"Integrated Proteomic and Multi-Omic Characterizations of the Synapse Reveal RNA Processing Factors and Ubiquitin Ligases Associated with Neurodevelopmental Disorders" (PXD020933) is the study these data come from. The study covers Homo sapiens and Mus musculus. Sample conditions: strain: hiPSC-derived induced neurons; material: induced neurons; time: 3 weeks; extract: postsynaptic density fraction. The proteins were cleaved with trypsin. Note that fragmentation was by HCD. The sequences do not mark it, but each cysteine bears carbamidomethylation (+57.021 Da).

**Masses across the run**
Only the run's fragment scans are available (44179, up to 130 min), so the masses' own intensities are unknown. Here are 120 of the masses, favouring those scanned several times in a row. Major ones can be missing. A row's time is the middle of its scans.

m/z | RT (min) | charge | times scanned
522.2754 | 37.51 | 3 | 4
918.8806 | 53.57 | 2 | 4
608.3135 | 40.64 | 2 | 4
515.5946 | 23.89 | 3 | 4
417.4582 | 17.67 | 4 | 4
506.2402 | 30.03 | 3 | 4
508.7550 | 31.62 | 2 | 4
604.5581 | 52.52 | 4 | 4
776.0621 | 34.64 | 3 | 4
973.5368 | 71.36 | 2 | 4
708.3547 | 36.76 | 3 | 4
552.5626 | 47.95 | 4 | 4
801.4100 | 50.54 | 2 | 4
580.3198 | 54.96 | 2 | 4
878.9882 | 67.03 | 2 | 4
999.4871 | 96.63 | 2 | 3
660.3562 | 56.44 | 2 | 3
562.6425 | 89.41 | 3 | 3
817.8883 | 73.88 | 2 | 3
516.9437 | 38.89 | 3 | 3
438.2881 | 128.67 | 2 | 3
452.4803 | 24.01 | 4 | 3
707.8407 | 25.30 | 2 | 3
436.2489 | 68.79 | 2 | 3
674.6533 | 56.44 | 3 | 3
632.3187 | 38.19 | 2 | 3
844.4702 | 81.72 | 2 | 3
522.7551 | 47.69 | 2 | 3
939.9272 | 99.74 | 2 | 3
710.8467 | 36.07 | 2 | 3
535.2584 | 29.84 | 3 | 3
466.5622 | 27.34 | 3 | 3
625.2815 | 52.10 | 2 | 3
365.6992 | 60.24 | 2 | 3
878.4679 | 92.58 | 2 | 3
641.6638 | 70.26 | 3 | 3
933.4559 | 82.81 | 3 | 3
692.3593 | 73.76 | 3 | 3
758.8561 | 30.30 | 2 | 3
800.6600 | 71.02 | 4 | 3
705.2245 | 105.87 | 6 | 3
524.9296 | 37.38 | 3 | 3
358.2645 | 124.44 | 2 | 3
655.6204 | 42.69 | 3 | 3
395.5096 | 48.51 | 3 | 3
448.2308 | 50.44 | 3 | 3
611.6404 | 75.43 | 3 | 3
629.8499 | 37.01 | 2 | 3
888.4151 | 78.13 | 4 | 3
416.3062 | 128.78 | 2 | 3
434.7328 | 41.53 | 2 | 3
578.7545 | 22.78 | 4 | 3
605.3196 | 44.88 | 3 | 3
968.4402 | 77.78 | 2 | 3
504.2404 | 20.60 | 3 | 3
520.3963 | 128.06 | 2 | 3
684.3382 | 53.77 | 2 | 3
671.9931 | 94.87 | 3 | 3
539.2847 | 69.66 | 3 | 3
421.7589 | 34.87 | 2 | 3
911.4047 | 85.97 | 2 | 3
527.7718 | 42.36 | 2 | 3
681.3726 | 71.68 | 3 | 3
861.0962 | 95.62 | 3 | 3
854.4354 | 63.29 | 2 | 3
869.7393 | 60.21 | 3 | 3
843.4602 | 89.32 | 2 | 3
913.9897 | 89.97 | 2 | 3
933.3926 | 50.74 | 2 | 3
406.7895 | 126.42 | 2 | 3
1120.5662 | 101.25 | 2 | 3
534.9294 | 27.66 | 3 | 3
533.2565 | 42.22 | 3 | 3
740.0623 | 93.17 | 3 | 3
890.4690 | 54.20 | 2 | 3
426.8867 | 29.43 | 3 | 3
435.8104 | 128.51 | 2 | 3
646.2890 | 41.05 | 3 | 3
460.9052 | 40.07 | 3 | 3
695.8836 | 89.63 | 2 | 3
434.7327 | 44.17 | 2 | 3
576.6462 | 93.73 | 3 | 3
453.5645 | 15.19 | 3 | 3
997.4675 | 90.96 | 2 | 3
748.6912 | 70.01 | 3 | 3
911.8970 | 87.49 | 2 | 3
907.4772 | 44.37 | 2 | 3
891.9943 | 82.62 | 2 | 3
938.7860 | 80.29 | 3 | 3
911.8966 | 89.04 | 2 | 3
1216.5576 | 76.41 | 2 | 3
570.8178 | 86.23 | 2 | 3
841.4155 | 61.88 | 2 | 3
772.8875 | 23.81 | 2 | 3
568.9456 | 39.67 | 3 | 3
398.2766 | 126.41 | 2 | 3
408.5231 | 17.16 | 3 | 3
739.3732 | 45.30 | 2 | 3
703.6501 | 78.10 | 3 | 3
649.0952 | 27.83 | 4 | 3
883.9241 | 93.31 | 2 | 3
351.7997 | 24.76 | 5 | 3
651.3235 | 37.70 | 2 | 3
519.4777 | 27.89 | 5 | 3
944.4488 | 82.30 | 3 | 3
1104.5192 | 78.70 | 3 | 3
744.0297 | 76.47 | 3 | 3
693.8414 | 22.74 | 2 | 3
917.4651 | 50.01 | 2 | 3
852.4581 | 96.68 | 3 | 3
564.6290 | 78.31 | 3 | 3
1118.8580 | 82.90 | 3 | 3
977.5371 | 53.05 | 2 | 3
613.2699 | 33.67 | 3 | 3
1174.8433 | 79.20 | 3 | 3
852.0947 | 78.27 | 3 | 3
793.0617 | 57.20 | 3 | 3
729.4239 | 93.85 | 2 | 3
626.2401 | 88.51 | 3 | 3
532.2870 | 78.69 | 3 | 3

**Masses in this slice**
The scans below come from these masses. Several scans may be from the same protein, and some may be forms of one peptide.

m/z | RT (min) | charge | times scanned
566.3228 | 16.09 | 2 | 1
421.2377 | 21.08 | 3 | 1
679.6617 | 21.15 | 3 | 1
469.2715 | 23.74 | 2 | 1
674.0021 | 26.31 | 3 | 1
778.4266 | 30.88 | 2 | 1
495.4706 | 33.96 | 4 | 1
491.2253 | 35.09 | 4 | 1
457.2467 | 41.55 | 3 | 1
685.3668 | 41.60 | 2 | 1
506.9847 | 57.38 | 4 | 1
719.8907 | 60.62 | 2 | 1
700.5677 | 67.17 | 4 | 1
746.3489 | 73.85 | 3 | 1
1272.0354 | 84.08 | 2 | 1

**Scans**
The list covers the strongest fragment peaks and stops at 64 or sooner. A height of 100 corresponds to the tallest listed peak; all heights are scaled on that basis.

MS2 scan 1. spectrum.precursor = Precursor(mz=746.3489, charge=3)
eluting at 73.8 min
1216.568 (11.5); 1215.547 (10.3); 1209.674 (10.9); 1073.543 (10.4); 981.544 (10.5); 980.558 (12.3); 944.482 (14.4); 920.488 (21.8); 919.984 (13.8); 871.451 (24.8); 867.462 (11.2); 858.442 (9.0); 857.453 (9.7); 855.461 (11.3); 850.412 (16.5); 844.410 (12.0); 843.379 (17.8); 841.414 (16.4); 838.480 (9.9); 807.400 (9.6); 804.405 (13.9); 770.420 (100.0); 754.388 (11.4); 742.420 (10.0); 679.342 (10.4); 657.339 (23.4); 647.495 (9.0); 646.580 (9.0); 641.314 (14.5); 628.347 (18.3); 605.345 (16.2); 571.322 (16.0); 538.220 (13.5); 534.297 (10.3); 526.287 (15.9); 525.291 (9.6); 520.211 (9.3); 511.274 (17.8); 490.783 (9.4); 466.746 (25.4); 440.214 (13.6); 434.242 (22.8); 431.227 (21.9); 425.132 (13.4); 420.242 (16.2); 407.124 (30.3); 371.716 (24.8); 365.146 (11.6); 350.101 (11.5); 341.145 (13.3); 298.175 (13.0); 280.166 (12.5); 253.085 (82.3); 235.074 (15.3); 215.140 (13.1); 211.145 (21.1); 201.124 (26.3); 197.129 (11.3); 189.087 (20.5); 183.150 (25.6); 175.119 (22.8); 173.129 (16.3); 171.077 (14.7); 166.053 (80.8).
Fragment ions: 166.053 [y_1], 173.129 [internal-LS-CO], 183.150 [internal-LP-CO], 189.087 [y_2-CH4SO], 201.124 [internal-LS], 211.145 [internal-LP], 235.074 [y_2-H2O], 253.085 [y_2], 280.166 [internal-PLS-H2O], 298.175 [internal-PLS], 350.101 [y_3-H2O], 407.124 [y_4-H2O], 425.132 [y_4], 434.242 [b_7²⁺], 490.783 [b_8²⁺], 520.211 [y_5-H2O], 525.291 [b_9-H2O²⁺], 526.287 [internal-PLSLD], 534.297 [b_9²⁺], 538.220 [y_5], 641.314 [internal-PLSLDD], 657.339 [b_5], 742.420 [a_6], 770.420 [b_6], 841.414 [b_15-H2O²⁺], 850.412 [b_15²⁺], 980.558 [b_8]
Top candidate: HKDLYLPLSLDDSDSLGDSM[Oxidation]
Chance of being right: 90%
Source protein: Neuronal migration protein doublecortin (DCX, O43602)

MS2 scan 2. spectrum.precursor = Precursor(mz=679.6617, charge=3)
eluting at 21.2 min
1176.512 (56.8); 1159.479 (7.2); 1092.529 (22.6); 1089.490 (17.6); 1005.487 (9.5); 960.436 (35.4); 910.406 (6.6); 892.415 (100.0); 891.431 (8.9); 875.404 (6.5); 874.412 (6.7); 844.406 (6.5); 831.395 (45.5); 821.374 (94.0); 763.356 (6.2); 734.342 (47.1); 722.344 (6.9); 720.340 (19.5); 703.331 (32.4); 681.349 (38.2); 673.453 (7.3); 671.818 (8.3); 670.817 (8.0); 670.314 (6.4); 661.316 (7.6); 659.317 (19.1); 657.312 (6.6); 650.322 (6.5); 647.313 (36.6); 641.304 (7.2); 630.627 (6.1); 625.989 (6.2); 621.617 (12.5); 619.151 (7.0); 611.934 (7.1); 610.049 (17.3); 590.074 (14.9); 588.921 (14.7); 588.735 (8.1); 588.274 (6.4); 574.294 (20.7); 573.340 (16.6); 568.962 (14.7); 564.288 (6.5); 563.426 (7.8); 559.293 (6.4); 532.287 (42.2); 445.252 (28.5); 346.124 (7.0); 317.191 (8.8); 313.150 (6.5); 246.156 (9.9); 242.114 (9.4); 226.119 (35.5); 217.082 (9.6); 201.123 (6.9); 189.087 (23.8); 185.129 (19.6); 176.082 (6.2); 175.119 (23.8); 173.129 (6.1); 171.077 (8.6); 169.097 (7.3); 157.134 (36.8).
Fragment ions: 157.134 [internal-LA-CO], 169.097 [internal-AP], 171.077 [b_2-H2O], 173.129 [internal-SL-CO], 175.119 [y_1], 185.129 [internal-LA], 189.087 [b_2], 201.123 [internal-SL], 226.119 [internal-PQ], 242.114 [b_3-H2O], 246.156 [y_2], 313.150 [internal-PQS], 445.252 [y_4], 532.287 [y_5], 647.313 [y_6], 650.322 [y_13-H2O²⁺], 659.317 [y_13²⁺], 720.340 [b_7], 734.342 [y_7], 821.374 [y_8], 874.412 [y_9-H2O], 892.415 [y_9], 1005.487 [y_10], 1092.529 [y_11]
Top candidate: TSANM[Oxidation]KAPQSLASSN[Deamidated]SAQAR
Chance of being right: 99%
Source protein: Neuronal migration protein doublecortin (DCX, O43602)

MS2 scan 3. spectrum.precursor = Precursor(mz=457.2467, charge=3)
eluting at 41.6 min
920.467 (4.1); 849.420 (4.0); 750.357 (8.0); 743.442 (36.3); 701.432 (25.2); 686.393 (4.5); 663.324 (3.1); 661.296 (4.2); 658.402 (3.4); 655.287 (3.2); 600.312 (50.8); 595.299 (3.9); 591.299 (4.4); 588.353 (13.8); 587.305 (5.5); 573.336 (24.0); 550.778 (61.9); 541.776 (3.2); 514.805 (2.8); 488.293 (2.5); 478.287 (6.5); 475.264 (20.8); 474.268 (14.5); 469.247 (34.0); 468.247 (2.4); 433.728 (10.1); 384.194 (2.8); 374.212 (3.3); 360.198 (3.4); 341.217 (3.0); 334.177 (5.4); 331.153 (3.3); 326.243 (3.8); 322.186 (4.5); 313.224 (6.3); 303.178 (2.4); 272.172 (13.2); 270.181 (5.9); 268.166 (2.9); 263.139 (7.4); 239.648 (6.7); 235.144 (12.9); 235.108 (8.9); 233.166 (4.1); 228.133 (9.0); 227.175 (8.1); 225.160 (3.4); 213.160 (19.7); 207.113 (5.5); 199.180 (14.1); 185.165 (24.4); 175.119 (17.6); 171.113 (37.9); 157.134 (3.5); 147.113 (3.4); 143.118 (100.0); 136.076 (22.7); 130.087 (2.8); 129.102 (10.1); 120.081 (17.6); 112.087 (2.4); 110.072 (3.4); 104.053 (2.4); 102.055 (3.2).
Fragment ions: 112.087 [R-NH3 immonium], 120.081 [F immonium], 136.076 [Y immonium], 143.118 [a_2], 171.113 [b_2], 175.119 [y_1], 185.165 [internal-IV-CO], 207.113 [internal-YA-CO], 213.160 [internal-IV], 235.108 [internal-YA], 235.144 [internal-VY-CO], 239.648 [y_3²⁺], 263.139 [internal-VY], 270.181 [b_3], 322.186 [y_2], 334.177 [internal-VYA], 384.194 [y_6²⁺], 433.728 [y_7²⁺], 469.247 [y_8²⁺], 478.287 [y_3], 541.776 [y_9-H2O²⁺], 550.778 [y_9²⁺], 600.312 [y_10²⁺], 663.324 [y_5-NH3], 750.357 [y_6-NH3], 849.420 [y_7-NH3], 920.467 [y_8-NH3]
Top candidate: GIVYAVSSDRFR
Chance of being right: 99%
Source protein: Neuronal migration protein doublecortin (DCX, O43602)

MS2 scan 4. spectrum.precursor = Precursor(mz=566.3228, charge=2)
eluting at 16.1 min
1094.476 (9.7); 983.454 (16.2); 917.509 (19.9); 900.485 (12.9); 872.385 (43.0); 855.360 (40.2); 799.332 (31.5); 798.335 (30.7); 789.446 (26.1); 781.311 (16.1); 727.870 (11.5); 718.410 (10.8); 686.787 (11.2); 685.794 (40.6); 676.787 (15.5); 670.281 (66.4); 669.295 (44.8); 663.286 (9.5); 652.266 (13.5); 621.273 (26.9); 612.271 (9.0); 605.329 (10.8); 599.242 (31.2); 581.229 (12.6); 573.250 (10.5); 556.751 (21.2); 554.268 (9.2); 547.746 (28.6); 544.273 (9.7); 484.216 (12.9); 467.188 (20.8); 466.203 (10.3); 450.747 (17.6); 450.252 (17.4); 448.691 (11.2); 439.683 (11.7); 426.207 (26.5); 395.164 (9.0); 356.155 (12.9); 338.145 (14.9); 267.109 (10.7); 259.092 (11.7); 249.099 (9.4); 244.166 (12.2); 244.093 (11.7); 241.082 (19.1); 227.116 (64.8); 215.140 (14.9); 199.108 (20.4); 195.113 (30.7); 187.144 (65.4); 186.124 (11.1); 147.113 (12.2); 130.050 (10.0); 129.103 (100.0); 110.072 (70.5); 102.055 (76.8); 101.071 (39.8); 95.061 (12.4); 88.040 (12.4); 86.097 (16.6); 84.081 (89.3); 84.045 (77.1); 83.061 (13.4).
Fragment ions: 84.045 [E-H2O immonium], 84.081 [K-NH3 immonium], 86.097 [L/I immonium], 101.071 [Q immonium], 102.055 [E immonium], 129.103 [y_1-H2O], 147.113 [y_1], 187.144 [a_2], 215.140 [b_2], 450.252 [y_8-H2O²⁺], 450.747 [y_8-NH3²⁺], 605.329 [y_5], 718.410 [y_6], 789.446 [y_7], 900.485 [y_8-NH3], 917.509 [y_8]
Top candidate: TLQALSNEKK
Chance of being right: 90%
Source protein: Neuronal migration protein doublecortin (DCX, O43602)

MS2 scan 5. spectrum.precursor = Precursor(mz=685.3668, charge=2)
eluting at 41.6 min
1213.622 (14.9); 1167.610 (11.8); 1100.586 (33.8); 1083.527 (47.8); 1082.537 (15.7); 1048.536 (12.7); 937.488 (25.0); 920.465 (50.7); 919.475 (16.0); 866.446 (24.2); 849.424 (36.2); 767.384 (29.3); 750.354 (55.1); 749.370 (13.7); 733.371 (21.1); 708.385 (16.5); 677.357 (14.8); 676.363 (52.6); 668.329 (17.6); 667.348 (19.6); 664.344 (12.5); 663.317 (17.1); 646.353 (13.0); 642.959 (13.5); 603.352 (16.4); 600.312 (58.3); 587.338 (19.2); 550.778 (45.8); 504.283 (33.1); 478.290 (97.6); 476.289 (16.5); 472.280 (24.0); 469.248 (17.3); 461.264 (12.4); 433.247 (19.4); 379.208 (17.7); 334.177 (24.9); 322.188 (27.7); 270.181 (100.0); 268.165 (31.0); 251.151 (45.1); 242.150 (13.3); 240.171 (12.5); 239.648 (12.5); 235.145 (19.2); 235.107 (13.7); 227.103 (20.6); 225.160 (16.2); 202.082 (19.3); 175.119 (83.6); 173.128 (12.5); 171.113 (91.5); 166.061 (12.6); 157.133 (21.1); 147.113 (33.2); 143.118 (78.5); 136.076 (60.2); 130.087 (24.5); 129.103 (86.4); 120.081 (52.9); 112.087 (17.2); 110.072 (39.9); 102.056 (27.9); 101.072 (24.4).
The same neutral mass as scan 3, in a different charge state and at about the same time. Shared peaks include scan 3's b_2, b_3, y_1, y_2, y_3, y_8²⁺, y_9²⁺ and y_10²⁺.
Fragment ions: 112.087 [R-NH3 immonium], 120.081 [F immonium], 136.076 [Y immonium], 143.118 [a_2], 171.113 [b_2], 175.119 [y_1], 235.107 [internal-YA], 270.181 [b_3], 322.188 [y_2], 334.177 [internal-VYA], 433.247 [b_4], 461.264 [y_3-NH3], 469.248 [y_8²⁺], 476.289 [a_5], 478.290 [y_3], 504.283 [b_5], 550.778 [y_9²⁺], 600.312 [y_10²⁺], 603.352 [b_6], 663.317 [y_5-NH3], 676.363 [parent-H2O²⁺], 749.370 [y_6-H2O], 750.354 [y_6-NH3], 767.384 [y_6], 849.424 [y_7-NH3], 866.446 [y_7], 919.475 [y_8-H2O], 920.465 [y_8-NH3], 937.488 [y_8], 1048.536 [b_10], 1082.537 [y_9-H2O], 1083.527 [y_9-NH3]
Top candidate: GIVYAVSSDRFR
Chance of being right: 99%
Source protein: Neuronal migration protein doublecortin (DCX, O43602)

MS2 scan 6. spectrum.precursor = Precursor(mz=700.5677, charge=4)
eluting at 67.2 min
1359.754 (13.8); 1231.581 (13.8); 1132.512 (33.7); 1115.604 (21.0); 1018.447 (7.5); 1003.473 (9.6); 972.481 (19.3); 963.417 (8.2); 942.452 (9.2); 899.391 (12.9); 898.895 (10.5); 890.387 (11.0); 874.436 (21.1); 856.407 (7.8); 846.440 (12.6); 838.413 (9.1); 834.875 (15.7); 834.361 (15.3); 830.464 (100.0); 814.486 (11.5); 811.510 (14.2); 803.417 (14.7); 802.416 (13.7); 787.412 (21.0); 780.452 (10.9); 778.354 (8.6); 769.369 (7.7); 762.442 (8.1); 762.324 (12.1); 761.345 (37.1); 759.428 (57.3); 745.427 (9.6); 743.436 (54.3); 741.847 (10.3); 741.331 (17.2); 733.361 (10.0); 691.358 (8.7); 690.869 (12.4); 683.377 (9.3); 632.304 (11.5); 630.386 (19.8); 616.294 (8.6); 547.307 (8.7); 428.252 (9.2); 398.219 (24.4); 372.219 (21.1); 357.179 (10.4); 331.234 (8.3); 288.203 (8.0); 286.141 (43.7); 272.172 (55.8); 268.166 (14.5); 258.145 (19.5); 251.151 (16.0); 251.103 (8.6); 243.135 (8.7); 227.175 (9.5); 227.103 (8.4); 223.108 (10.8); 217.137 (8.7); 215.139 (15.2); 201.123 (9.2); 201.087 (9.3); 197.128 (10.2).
Fragment ions: 258.145 [internal-IGS], 616.294 [y_10²⁺], 632.304 [b_6], 683.377 [y_5], 741.331 [y_12²⁺], 761.345 [b_7], 834.361 [b_15²⁺], 846.440 [a_8], 856.407 [b_8-H2O], 874.436 [b_8], 890.387 [y_15-NH3²⁺], 898.895 [y_15²⁺], 899.391 [y_15²⁺ isotope], 963.417 [y_16²⁺], 972.481 [y_8], 1003.473 [b_9], 1132.512 [b_10], 1231.581 [y_10]
Top candidate: KIGSMDELEEGESYVCSSDNFFKK
Chance of being right: 90%
Source protein: Neuronal migration protein doublecortin (DCX, O43602)

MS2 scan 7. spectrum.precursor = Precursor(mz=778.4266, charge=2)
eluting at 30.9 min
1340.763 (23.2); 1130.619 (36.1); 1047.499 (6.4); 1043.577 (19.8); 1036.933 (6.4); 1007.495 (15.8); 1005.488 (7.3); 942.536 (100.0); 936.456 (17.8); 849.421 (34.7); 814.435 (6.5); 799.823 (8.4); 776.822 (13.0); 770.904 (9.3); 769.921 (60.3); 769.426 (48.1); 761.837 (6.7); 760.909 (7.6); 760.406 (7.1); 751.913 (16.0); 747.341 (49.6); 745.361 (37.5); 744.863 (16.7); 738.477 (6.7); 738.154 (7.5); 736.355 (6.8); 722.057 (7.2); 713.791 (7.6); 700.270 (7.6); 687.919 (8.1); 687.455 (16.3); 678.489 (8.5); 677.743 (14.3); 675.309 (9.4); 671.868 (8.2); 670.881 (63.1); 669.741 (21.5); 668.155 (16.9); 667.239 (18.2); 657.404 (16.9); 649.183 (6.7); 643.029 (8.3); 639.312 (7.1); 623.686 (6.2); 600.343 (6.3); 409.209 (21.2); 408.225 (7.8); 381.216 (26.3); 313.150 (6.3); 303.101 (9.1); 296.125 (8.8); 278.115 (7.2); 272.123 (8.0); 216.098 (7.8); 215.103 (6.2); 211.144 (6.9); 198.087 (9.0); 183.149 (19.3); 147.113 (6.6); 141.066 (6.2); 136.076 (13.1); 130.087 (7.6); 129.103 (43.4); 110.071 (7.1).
Fragment ions: 129.103 [y_1-H2O], 130.087 [y_1-NH3], 147.113 [y_1], 183.149 [internal-PI-CO], 198.087 [b_2-H2O], 211.144 [internal-PI], 216.098 [b_2], 296.125 [b_3-NH3], 313.150 [b_3], 408.225 [b_4-H2O], 409.209 [b_4-NH3], 657.404 [y_6], 670.881 [y_13²⁺], 769.426 [parent-H2O²⁺], 769.921 [parent-NH3²⁺], 942.536 [y_9], 1043.577 [y_10], 1130.619 [y_11], 1340.763 [y_13]
Top candidate: QSPISTPTSPGSLRK
Chance of being right: 99%
Source protein: Neuronal migration protein doublecortin (DCX, O43602)

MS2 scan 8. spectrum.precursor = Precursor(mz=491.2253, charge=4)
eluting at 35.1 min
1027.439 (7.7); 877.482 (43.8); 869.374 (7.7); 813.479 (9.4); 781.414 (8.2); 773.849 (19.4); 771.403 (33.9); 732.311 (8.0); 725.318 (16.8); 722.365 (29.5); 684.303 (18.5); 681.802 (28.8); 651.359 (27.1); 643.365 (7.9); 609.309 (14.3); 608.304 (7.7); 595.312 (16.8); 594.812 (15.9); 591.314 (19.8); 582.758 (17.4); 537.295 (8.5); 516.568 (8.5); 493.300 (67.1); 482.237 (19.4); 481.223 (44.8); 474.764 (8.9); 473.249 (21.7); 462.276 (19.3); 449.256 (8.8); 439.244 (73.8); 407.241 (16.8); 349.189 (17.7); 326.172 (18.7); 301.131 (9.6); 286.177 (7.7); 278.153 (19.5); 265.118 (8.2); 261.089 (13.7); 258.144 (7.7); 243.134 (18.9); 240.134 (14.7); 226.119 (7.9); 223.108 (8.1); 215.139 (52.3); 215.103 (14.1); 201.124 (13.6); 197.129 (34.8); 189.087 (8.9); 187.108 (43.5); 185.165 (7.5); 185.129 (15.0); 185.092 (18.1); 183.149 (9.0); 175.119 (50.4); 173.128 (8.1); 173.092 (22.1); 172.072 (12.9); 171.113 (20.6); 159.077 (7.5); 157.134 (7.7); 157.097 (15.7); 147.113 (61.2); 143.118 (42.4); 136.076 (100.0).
Fragment ions: 136.076 [Y immonium], 175.119 [y_1], 582.758 [y_9²⁺], 681.802 [y_11²⁺], 725.318 [y_12²⁺], 732.311 [y_5], 773.849 [y_13²⁺], 869.374 [y_6], 1027.439 [y_8]
Top candidate: MNGLPSPTHSAHCSFYR
Chance of being right: 99%
Source protein: Neuronal migration protein doublecortin (DCX, O43602)

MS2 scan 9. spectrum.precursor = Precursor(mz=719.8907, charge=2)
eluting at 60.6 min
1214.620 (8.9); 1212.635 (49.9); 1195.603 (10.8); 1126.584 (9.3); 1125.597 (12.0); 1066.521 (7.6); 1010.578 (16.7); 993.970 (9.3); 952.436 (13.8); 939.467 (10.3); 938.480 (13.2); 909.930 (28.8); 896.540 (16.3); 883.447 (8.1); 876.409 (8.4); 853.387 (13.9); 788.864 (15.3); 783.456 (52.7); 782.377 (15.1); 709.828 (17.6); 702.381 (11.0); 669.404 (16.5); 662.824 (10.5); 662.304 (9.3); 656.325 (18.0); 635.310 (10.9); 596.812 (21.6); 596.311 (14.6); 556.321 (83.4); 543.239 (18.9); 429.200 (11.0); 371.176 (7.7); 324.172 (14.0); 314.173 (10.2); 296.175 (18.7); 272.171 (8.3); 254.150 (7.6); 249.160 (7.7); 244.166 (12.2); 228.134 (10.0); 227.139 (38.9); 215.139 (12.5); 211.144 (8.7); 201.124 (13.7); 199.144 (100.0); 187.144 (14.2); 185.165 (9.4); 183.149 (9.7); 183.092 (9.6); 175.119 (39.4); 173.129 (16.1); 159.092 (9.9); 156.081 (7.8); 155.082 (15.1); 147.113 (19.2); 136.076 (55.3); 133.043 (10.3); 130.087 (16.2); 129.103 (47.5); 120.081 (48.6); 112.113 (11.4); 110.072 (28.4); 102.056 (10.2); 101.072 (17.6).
Fragment ions: 101.072 [Q immonium], 173.129 [internal-LS-CO], 175.119 [y_1], 183.149 [internal-LP-CO], 199.144 [a_2], 201.124 [internal-LS], 211.144 [internal-LP], 227.139 [b_2], 228.134 [internal-NI], 314.173 [b_3], 429.200 [b_4], 543.239 [b_5], 556.321 [y_5], 656.325 [b_6], 669.404 [y_6], 783.456 [y_7], 883.447 [b_8], 896.540 [y_8], 1010.578 [y_9], 1125.597 [y_10], 1195.603 [y_11-NH3], 1212.635 [y_11]
Top candidate: [Delta:H(2)C(2)]-SLSDNINLPQGVR
Chance of being right: 70%
Source protein: Neuronal migration protein doublecortin (DCX, O43602), if the peptide is right

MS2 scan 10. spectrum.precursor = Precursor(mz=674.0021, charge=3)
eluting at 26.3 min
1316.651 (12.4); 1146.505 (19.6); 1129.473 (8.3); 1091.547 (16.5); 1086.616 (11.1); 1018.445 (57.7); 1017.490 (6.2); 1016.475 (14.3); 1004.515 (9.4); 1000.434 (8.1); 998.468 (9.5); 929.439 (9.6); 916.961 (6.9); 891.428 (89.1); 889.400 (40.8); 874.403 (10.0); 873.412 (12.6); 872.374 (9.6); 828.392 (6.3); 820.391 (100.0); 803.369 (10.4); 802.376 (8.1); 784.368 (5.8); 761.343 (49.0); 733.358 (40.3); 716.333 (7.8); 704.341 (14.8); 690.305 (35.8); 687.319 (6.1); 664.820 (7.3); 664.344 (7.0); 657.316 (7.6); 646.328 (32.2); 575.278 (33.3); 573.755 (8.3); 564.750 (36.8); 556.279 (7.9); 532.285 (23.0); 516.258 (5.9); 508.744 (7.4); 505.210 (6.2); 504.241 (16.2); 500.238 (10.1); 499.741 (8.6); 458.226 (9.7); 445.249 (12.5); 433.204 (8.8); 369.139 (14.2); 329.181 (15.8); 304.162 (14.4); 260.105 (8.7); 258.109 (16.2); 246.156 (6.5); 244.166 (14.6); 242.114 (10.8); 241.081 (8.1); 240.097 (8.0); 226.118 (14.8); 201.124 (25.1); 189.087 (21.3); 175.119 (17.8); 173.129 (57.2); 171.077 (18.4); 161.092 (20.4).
Against scan 2, the neutral mass is about 16.98 Da lighter. The peaks in common include that scan's b_2, y_1, y_2, y_4 and y_5.
Fragment ions: 161.092 [a_2], 171.077 [b_2-H2O], 173.129 [internal-SL-CO], 175.119 [y_1], 189.087 [b_2], 201.124 [internal-SL], 226.118 [internal-PQ], 242.114 [b_3-H2O], 246.156 [y_2], 329.181 [internal-QSL], 445.249 [y_4], 499.741 [b_10-H2O²⁺], 500.238 [b_10-NH3²⁺], 505.210 [b_5], 508.744 [b_10²⁺], 532.285 [y_5], 556.279 [b_11-H2O²⁺], 646.328 [y_6], 687.319 [b_7-NH3], 704.341 [b_7], 716.333 [y_7-NH3], 733.358 [y_7], 784.368 [b_8-NH3], 802.376 [y_8-H2O], 803.369 [y_8-NH3], 820.391 [y_8], 873.412 [y_9-H2O], 874.403 [y_9-NH3], 891.428 [y_9], 929.439 [b_9], 998.468 [b_10-H2O], 1004.515 [y_10], 1016.475 [b_10], 1091.547 [y_11], 1316.651 [y_13]
Top candidate: TSANMKAPQSLASSNSAQAR
Chance of being right: 99%
Source protein: Neuronal migration protein doublecortin (DCX, O43602)

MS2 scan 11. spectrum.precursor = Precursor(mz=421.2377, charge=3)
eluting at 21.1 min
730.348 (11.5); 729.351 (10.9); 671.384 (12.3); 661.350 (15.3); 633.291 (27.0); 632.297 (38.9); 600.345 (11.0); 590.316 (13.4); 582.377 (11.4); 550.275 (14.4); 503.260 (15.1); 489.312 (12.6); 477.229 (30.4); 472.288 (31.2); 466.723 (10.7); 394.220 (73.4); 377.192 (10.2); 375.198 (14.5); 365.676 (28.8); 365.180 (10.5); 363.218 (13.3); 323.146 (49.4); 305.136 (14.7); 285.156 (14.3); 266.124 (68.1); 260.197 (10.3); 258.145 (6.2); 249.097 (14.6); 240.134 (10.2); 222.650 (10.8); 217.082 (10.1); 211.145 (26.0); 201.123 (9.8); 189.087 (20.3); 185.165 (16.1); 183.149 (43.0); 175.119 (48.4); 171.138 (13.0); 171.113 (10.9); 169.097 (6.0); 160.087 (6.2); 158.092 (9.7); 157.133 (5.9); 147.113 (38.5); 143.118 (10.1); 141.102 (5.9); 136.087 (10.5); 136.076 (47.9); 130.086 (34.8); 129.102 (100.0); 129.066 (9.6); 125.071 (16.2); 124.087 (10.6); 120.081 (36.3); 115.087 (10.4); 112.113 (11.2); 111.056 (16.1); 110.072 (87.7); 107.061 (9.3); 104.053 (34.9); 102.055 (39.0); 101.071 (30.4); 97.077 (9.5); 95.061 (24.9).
Fragment ions: 101.071 [Q immonium], 102.055 [E immonium], 129.102 [y_1-H2O], 130.086 [y_1-NH3], 147.113 [y_1], 258.145 [y_2-H2O], 472.288 [b_4], 477.229 [y_4], 590.316 [y_5], 600.345 [b_5], 661.350 [y_6], 671.384 [b_6]
Top candidate: TRTLQALSNEK selected as M+1
Chance of being right: 90%
Source protein: Neuronal migration protein doublecortin (DCX, O43602)

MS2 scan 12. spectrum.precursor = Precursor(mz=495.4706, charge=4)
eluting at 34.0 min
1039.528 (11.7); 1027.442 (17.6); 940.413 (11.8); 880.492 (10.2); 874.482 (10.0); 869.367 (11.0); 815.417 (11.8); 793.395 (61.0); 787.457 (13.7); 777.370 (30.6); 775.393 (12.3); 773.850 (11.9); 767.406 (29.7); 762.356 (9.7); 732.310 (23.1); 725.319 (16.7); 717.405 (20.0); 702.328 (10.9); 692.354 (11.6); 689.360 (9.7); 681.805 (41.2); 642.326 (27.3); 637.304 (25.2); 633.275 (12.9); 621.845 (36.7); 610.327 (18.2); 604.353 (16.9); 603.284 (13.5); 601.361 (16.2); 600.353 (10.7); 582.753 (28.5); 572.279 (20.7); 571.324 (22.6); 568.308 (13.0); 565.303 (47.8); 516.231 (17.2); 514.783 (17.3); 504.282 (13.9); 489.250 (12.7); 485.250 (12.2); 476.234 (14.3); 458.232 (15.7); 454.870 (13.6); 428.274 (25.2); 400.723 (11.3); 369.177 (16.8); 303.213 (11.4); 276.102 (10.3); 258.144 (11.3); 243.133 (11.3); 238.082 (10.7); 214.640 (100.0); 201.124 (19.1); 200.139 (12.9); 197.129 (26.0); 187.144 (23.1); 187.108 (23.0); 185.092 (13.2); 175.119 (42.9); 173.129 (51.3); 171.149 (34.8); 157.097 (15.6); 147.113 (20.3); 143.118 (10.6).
Against scan 8, the neutral mass is about 16.98 Da heavier. Shared peaks include that scan's y_1, y_5, y_6, y_8, y_9²⁺, y_11²⁺, y_12²⁺ and y_13²⁺.
Fragment ions: 175.119 [y_1], 243.133 [y_3²⁺], 369.177 [b_4-CH4SO], 454.870 [y_11³⁺], 485.250 [y_3], 516.231 [y_13³⁺], 572.279 [y_4], 582.753 [y_9²⁺], 633.275 [y_10²⁺], 681.805 [y_11²⁺], 725.319 [y_12²⁺], 732.310 [y_5], 773.850 [y_13²⁺], 869.367 [y_6], 940.413 [y_7], 1027.442 [y_8]
Top candidate: M[Oxidation]N[Deamidated]GLPSPTHSAHCSFYR
Chance of being right: 95%
Source protein: Neuronal migration protein doublecortin (DCX, O43602)

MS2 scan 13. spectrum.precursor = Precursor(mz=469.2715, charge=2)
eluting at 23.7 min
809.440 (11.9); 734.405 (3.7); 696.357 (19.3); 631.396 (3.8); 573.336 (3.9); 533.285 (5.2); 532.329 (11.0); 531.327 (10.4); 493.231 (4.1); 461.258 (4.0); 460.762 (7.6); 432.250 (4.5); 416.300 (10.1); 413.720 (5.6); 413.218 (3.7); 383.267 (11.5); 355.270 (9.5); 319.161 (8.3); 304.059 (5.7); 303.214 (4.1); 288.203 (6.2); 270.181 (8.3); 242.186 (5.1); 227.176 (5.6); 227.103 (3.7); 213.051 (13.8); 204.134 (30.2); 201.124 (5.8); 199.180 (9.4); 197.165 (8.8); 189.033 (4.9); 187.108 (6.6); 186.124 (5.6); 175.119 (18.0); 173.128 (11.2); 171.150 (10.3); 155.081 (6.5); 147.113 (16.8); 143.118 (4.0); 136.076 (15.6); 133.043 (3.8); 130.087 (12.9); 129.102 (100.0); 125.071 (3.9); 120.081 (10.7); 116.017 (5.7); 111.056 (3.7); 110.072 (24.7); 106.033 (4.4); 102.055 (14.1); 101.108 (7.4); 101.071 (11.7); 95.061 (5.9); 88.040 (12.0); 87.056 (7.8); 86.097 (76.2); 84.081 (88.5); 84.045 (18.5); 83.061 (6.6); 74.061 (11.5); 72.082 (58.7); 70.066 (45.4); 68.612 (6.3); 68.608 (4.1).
Fragment ions: 74.061 [T immonium], 84.081 [K-NH3 immonium], 86.097 [L/I immonium], 88.040 [D immonium], 101.108 [a_1], 129.102 [y_1-H2O], 130.087 [y_1-NH3], 136.076 [Y immonium], 147.113 [y_1], 186.124 [y_2-H2O], 187.108 [y_2-NH3], 204.134 [y_2], 242.186 [b_2], 319.161 [y_3], 460.762 [parent-NH3²⁺], 493.231 [internal-YTLD], 696.357 [y_6], 734.405 [b_6], 809.440 [y_7]
Top candidate: KLYTLDGK
Chance of being right: 99%
Source protein: Neuronal migration protein doublecortin (DCX, O43602)

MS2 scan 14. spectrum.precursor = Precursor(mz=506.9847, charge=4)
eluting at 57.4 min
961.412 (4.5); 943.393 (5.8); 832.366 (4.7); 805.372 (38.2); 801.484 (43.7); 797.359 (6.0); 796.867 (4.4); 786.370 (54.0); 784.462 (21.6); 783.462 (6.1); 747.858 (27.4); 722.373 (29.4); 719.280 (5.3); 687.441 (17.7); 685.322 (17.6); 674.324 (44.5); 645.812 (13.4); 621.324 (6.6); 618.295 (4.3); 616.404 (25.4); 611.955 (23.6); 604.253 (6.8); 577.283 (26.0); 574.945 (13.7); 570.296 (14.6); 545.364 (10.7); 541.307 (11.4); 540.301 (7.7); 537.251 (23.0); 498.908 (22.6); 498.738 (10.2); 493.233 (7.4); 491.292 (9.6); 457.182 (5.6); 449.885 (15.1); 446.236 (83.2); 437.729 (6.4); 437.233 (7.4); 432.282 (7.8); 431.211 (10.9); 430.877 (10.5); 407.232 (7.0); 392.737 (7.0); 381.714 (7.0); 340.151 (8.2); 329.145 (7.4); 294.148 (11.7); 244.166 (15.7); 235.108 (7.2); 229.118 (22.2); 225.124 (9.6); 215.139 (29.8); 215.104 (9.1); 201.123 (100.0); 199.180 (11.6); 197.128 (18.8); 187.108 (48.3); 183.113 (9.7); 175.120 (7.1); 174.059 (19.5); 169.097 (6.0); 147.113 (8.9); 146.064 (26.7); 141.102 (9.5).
Fragment ions: 146.064 [a_1], 174.059 [b_1], 175.120 [y_1], 381.714 [y_6²⁺], 430.877 [y_10³⁺], 431.211 [y_10³⁺ isotope], 437.233 [y_7-H2O²⁺], 446.236 [y_7²⁺], 449.885 [y_11³⁺], 457.182 [internal-DFGH], 491.292 [y_4], 498.908 [y_12³⁺], 537.251 [y_13³⁺], 574.945 [y_14³⁺], 577.283 [y_9²⁺], 645.812 [y_10²⁺], 674.324 [y_11²⁺], 747.858 [y_12²⁺], 805.372 [y_13²⁺]
Top candidate: [Acetyl]-MELDFGHFDERDKTSR
Chance of being right: 99%
Source protein: Neuronal migration protein doublecortin (DCX, O43602)

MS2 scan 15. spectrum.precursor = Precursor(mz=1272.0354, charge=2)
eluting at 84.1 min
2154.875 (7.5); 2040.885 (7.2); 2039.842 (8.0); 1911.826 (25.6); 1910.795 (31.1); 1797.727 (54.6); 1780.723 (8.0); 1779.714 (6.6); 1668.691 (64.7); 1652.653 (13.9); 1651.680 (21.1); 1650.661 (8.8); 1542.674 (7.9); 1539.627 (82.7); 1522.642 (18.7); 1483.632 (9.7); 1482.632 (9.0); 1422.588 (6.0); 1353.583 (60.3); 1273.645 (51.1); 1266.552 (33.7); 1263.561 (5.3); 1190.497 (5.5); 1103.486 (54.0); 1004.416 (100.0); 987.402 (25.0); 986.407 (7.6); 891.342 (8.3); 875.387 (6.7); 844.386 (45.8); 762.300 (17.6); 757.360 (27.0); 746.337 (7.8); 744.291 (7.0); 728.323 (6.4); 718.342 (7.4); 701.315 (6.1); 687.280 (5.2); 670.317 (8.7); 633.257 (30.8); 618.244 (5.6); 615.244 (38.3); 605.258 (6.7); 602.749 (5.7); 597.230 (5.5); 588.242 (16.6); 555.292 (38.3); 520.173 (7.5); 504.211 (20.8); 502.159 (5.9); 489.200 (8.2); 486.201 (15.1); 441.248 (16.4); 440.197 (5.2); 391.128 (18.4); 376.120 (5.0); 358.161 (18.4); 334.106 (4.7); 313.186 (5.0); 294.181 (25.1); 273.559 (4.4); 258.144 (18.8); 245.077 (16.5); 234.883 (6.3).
Fragment ions: 245.077 [internal-DE], 258.144 [b_3], 294.181 [y_2], 334.106 [internal-SMD], 358.161 [internal-DEL], 376.120 [internal-MDE], 391.128 [internal-GSMD], 441.248 [y_3], 486.201 [b_5-H2O], 489.200 [internal-MDEL], 504.211 [b_5], 555.292 [y_4], 605.258 [a_6], 615.244 [b_6-H2O], 633.257 [b_6], 670.317 [y_5], 718.342 [a_7], 728.323 [b_7-H2O], 746.337 [b_7], 757.360 [y_6], 844.386 [y_7], 875.387 [b_8], 986.407 [b_9-H2O], 987.402 [y_8-NH3], 1004.416 [b_9], 1103.486 [y_9], 1190.497 [b_11], 1266.552 [y_10], 1353.583 [y_11], 1422.588 [b_13-H2O], 1482.632 [y_12], 1483.632 [y_12 isotope], 1522.642 [y_13-NH3], 1539.627 [b_14], 1650.661 [y_14-H2O], 1651.680 [y_14-NH3], 1668.691 [y_14], 1779.714 [y_15-H2O], 1780.723 [y_15-NH3], 1797.727 [y_15], 1910.795 [y_16], 2039.842 [y_17], 2154.875 [y_18]
Top candidate: IGSMDELEEGESYVCSSDNFFK
Chance of being right: 99%
Source protein: Neuronal migration protein doublecortin (DCX, O43602)

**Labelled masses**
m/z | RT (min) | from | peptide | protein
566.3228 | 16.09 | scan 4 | TLQALSNEKK | DCX
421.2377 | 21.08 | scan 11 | TRTLQALSNEK selected as M+1 | DCX
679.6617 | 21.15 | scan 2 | TSANM[Oxidation]KAPQSLASSN[Deamidated]SAQAR | DCX
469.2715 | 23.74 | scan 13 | KLYTLDGK | DCX
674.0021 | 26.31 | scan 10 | TSANMKAPQSLASSNSAQAR | DCX
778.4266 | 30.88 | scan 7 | QSPISTPTSPGSLRK | DCX
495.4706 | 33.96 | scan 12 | M[Oxidation]N[Deamidated]GLPSPTHSAHCSFYR | DCX
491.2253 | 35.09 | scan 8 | MNGLPSPTHSAHCSFYR | DCX
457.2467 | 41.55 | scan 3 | GIVYAVSSDRFR | DCX
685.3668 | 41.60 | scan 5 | GIVYAVSSDRFR | DCX
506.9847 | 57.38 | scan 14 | [Acetyl]-MELDFGHFDERDKTSR | DCX
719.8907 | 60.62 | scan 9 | [Delta:H(2)C(2)]-SLSDNINLPQGVR (uncertain) | DCX, if the peptide is right
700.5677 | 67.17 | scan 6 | KIGSMDELEEGESYVCSSDNFFKK | DCX
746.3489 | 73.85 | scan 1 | HKDLYLPLSLDDSDSLGDSM[Oxidation] | DCX
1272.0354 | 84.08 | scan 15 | IGSMDELEEGESYVCSSDNFFK | DCX

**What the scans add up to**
- Scans 1, 2, 3, 4, 5, 6, 7, 8, 10, 11, 12, 13, 14 and 15: 11 peptides of Neuronal migration protein doublecortin (DCX, O43602). These scans cover residues 1-16, 23-51, 67-78, 112-135, 152-171, 227-234 and 331-365 of its 365 residues. Scan 9 may belong here too.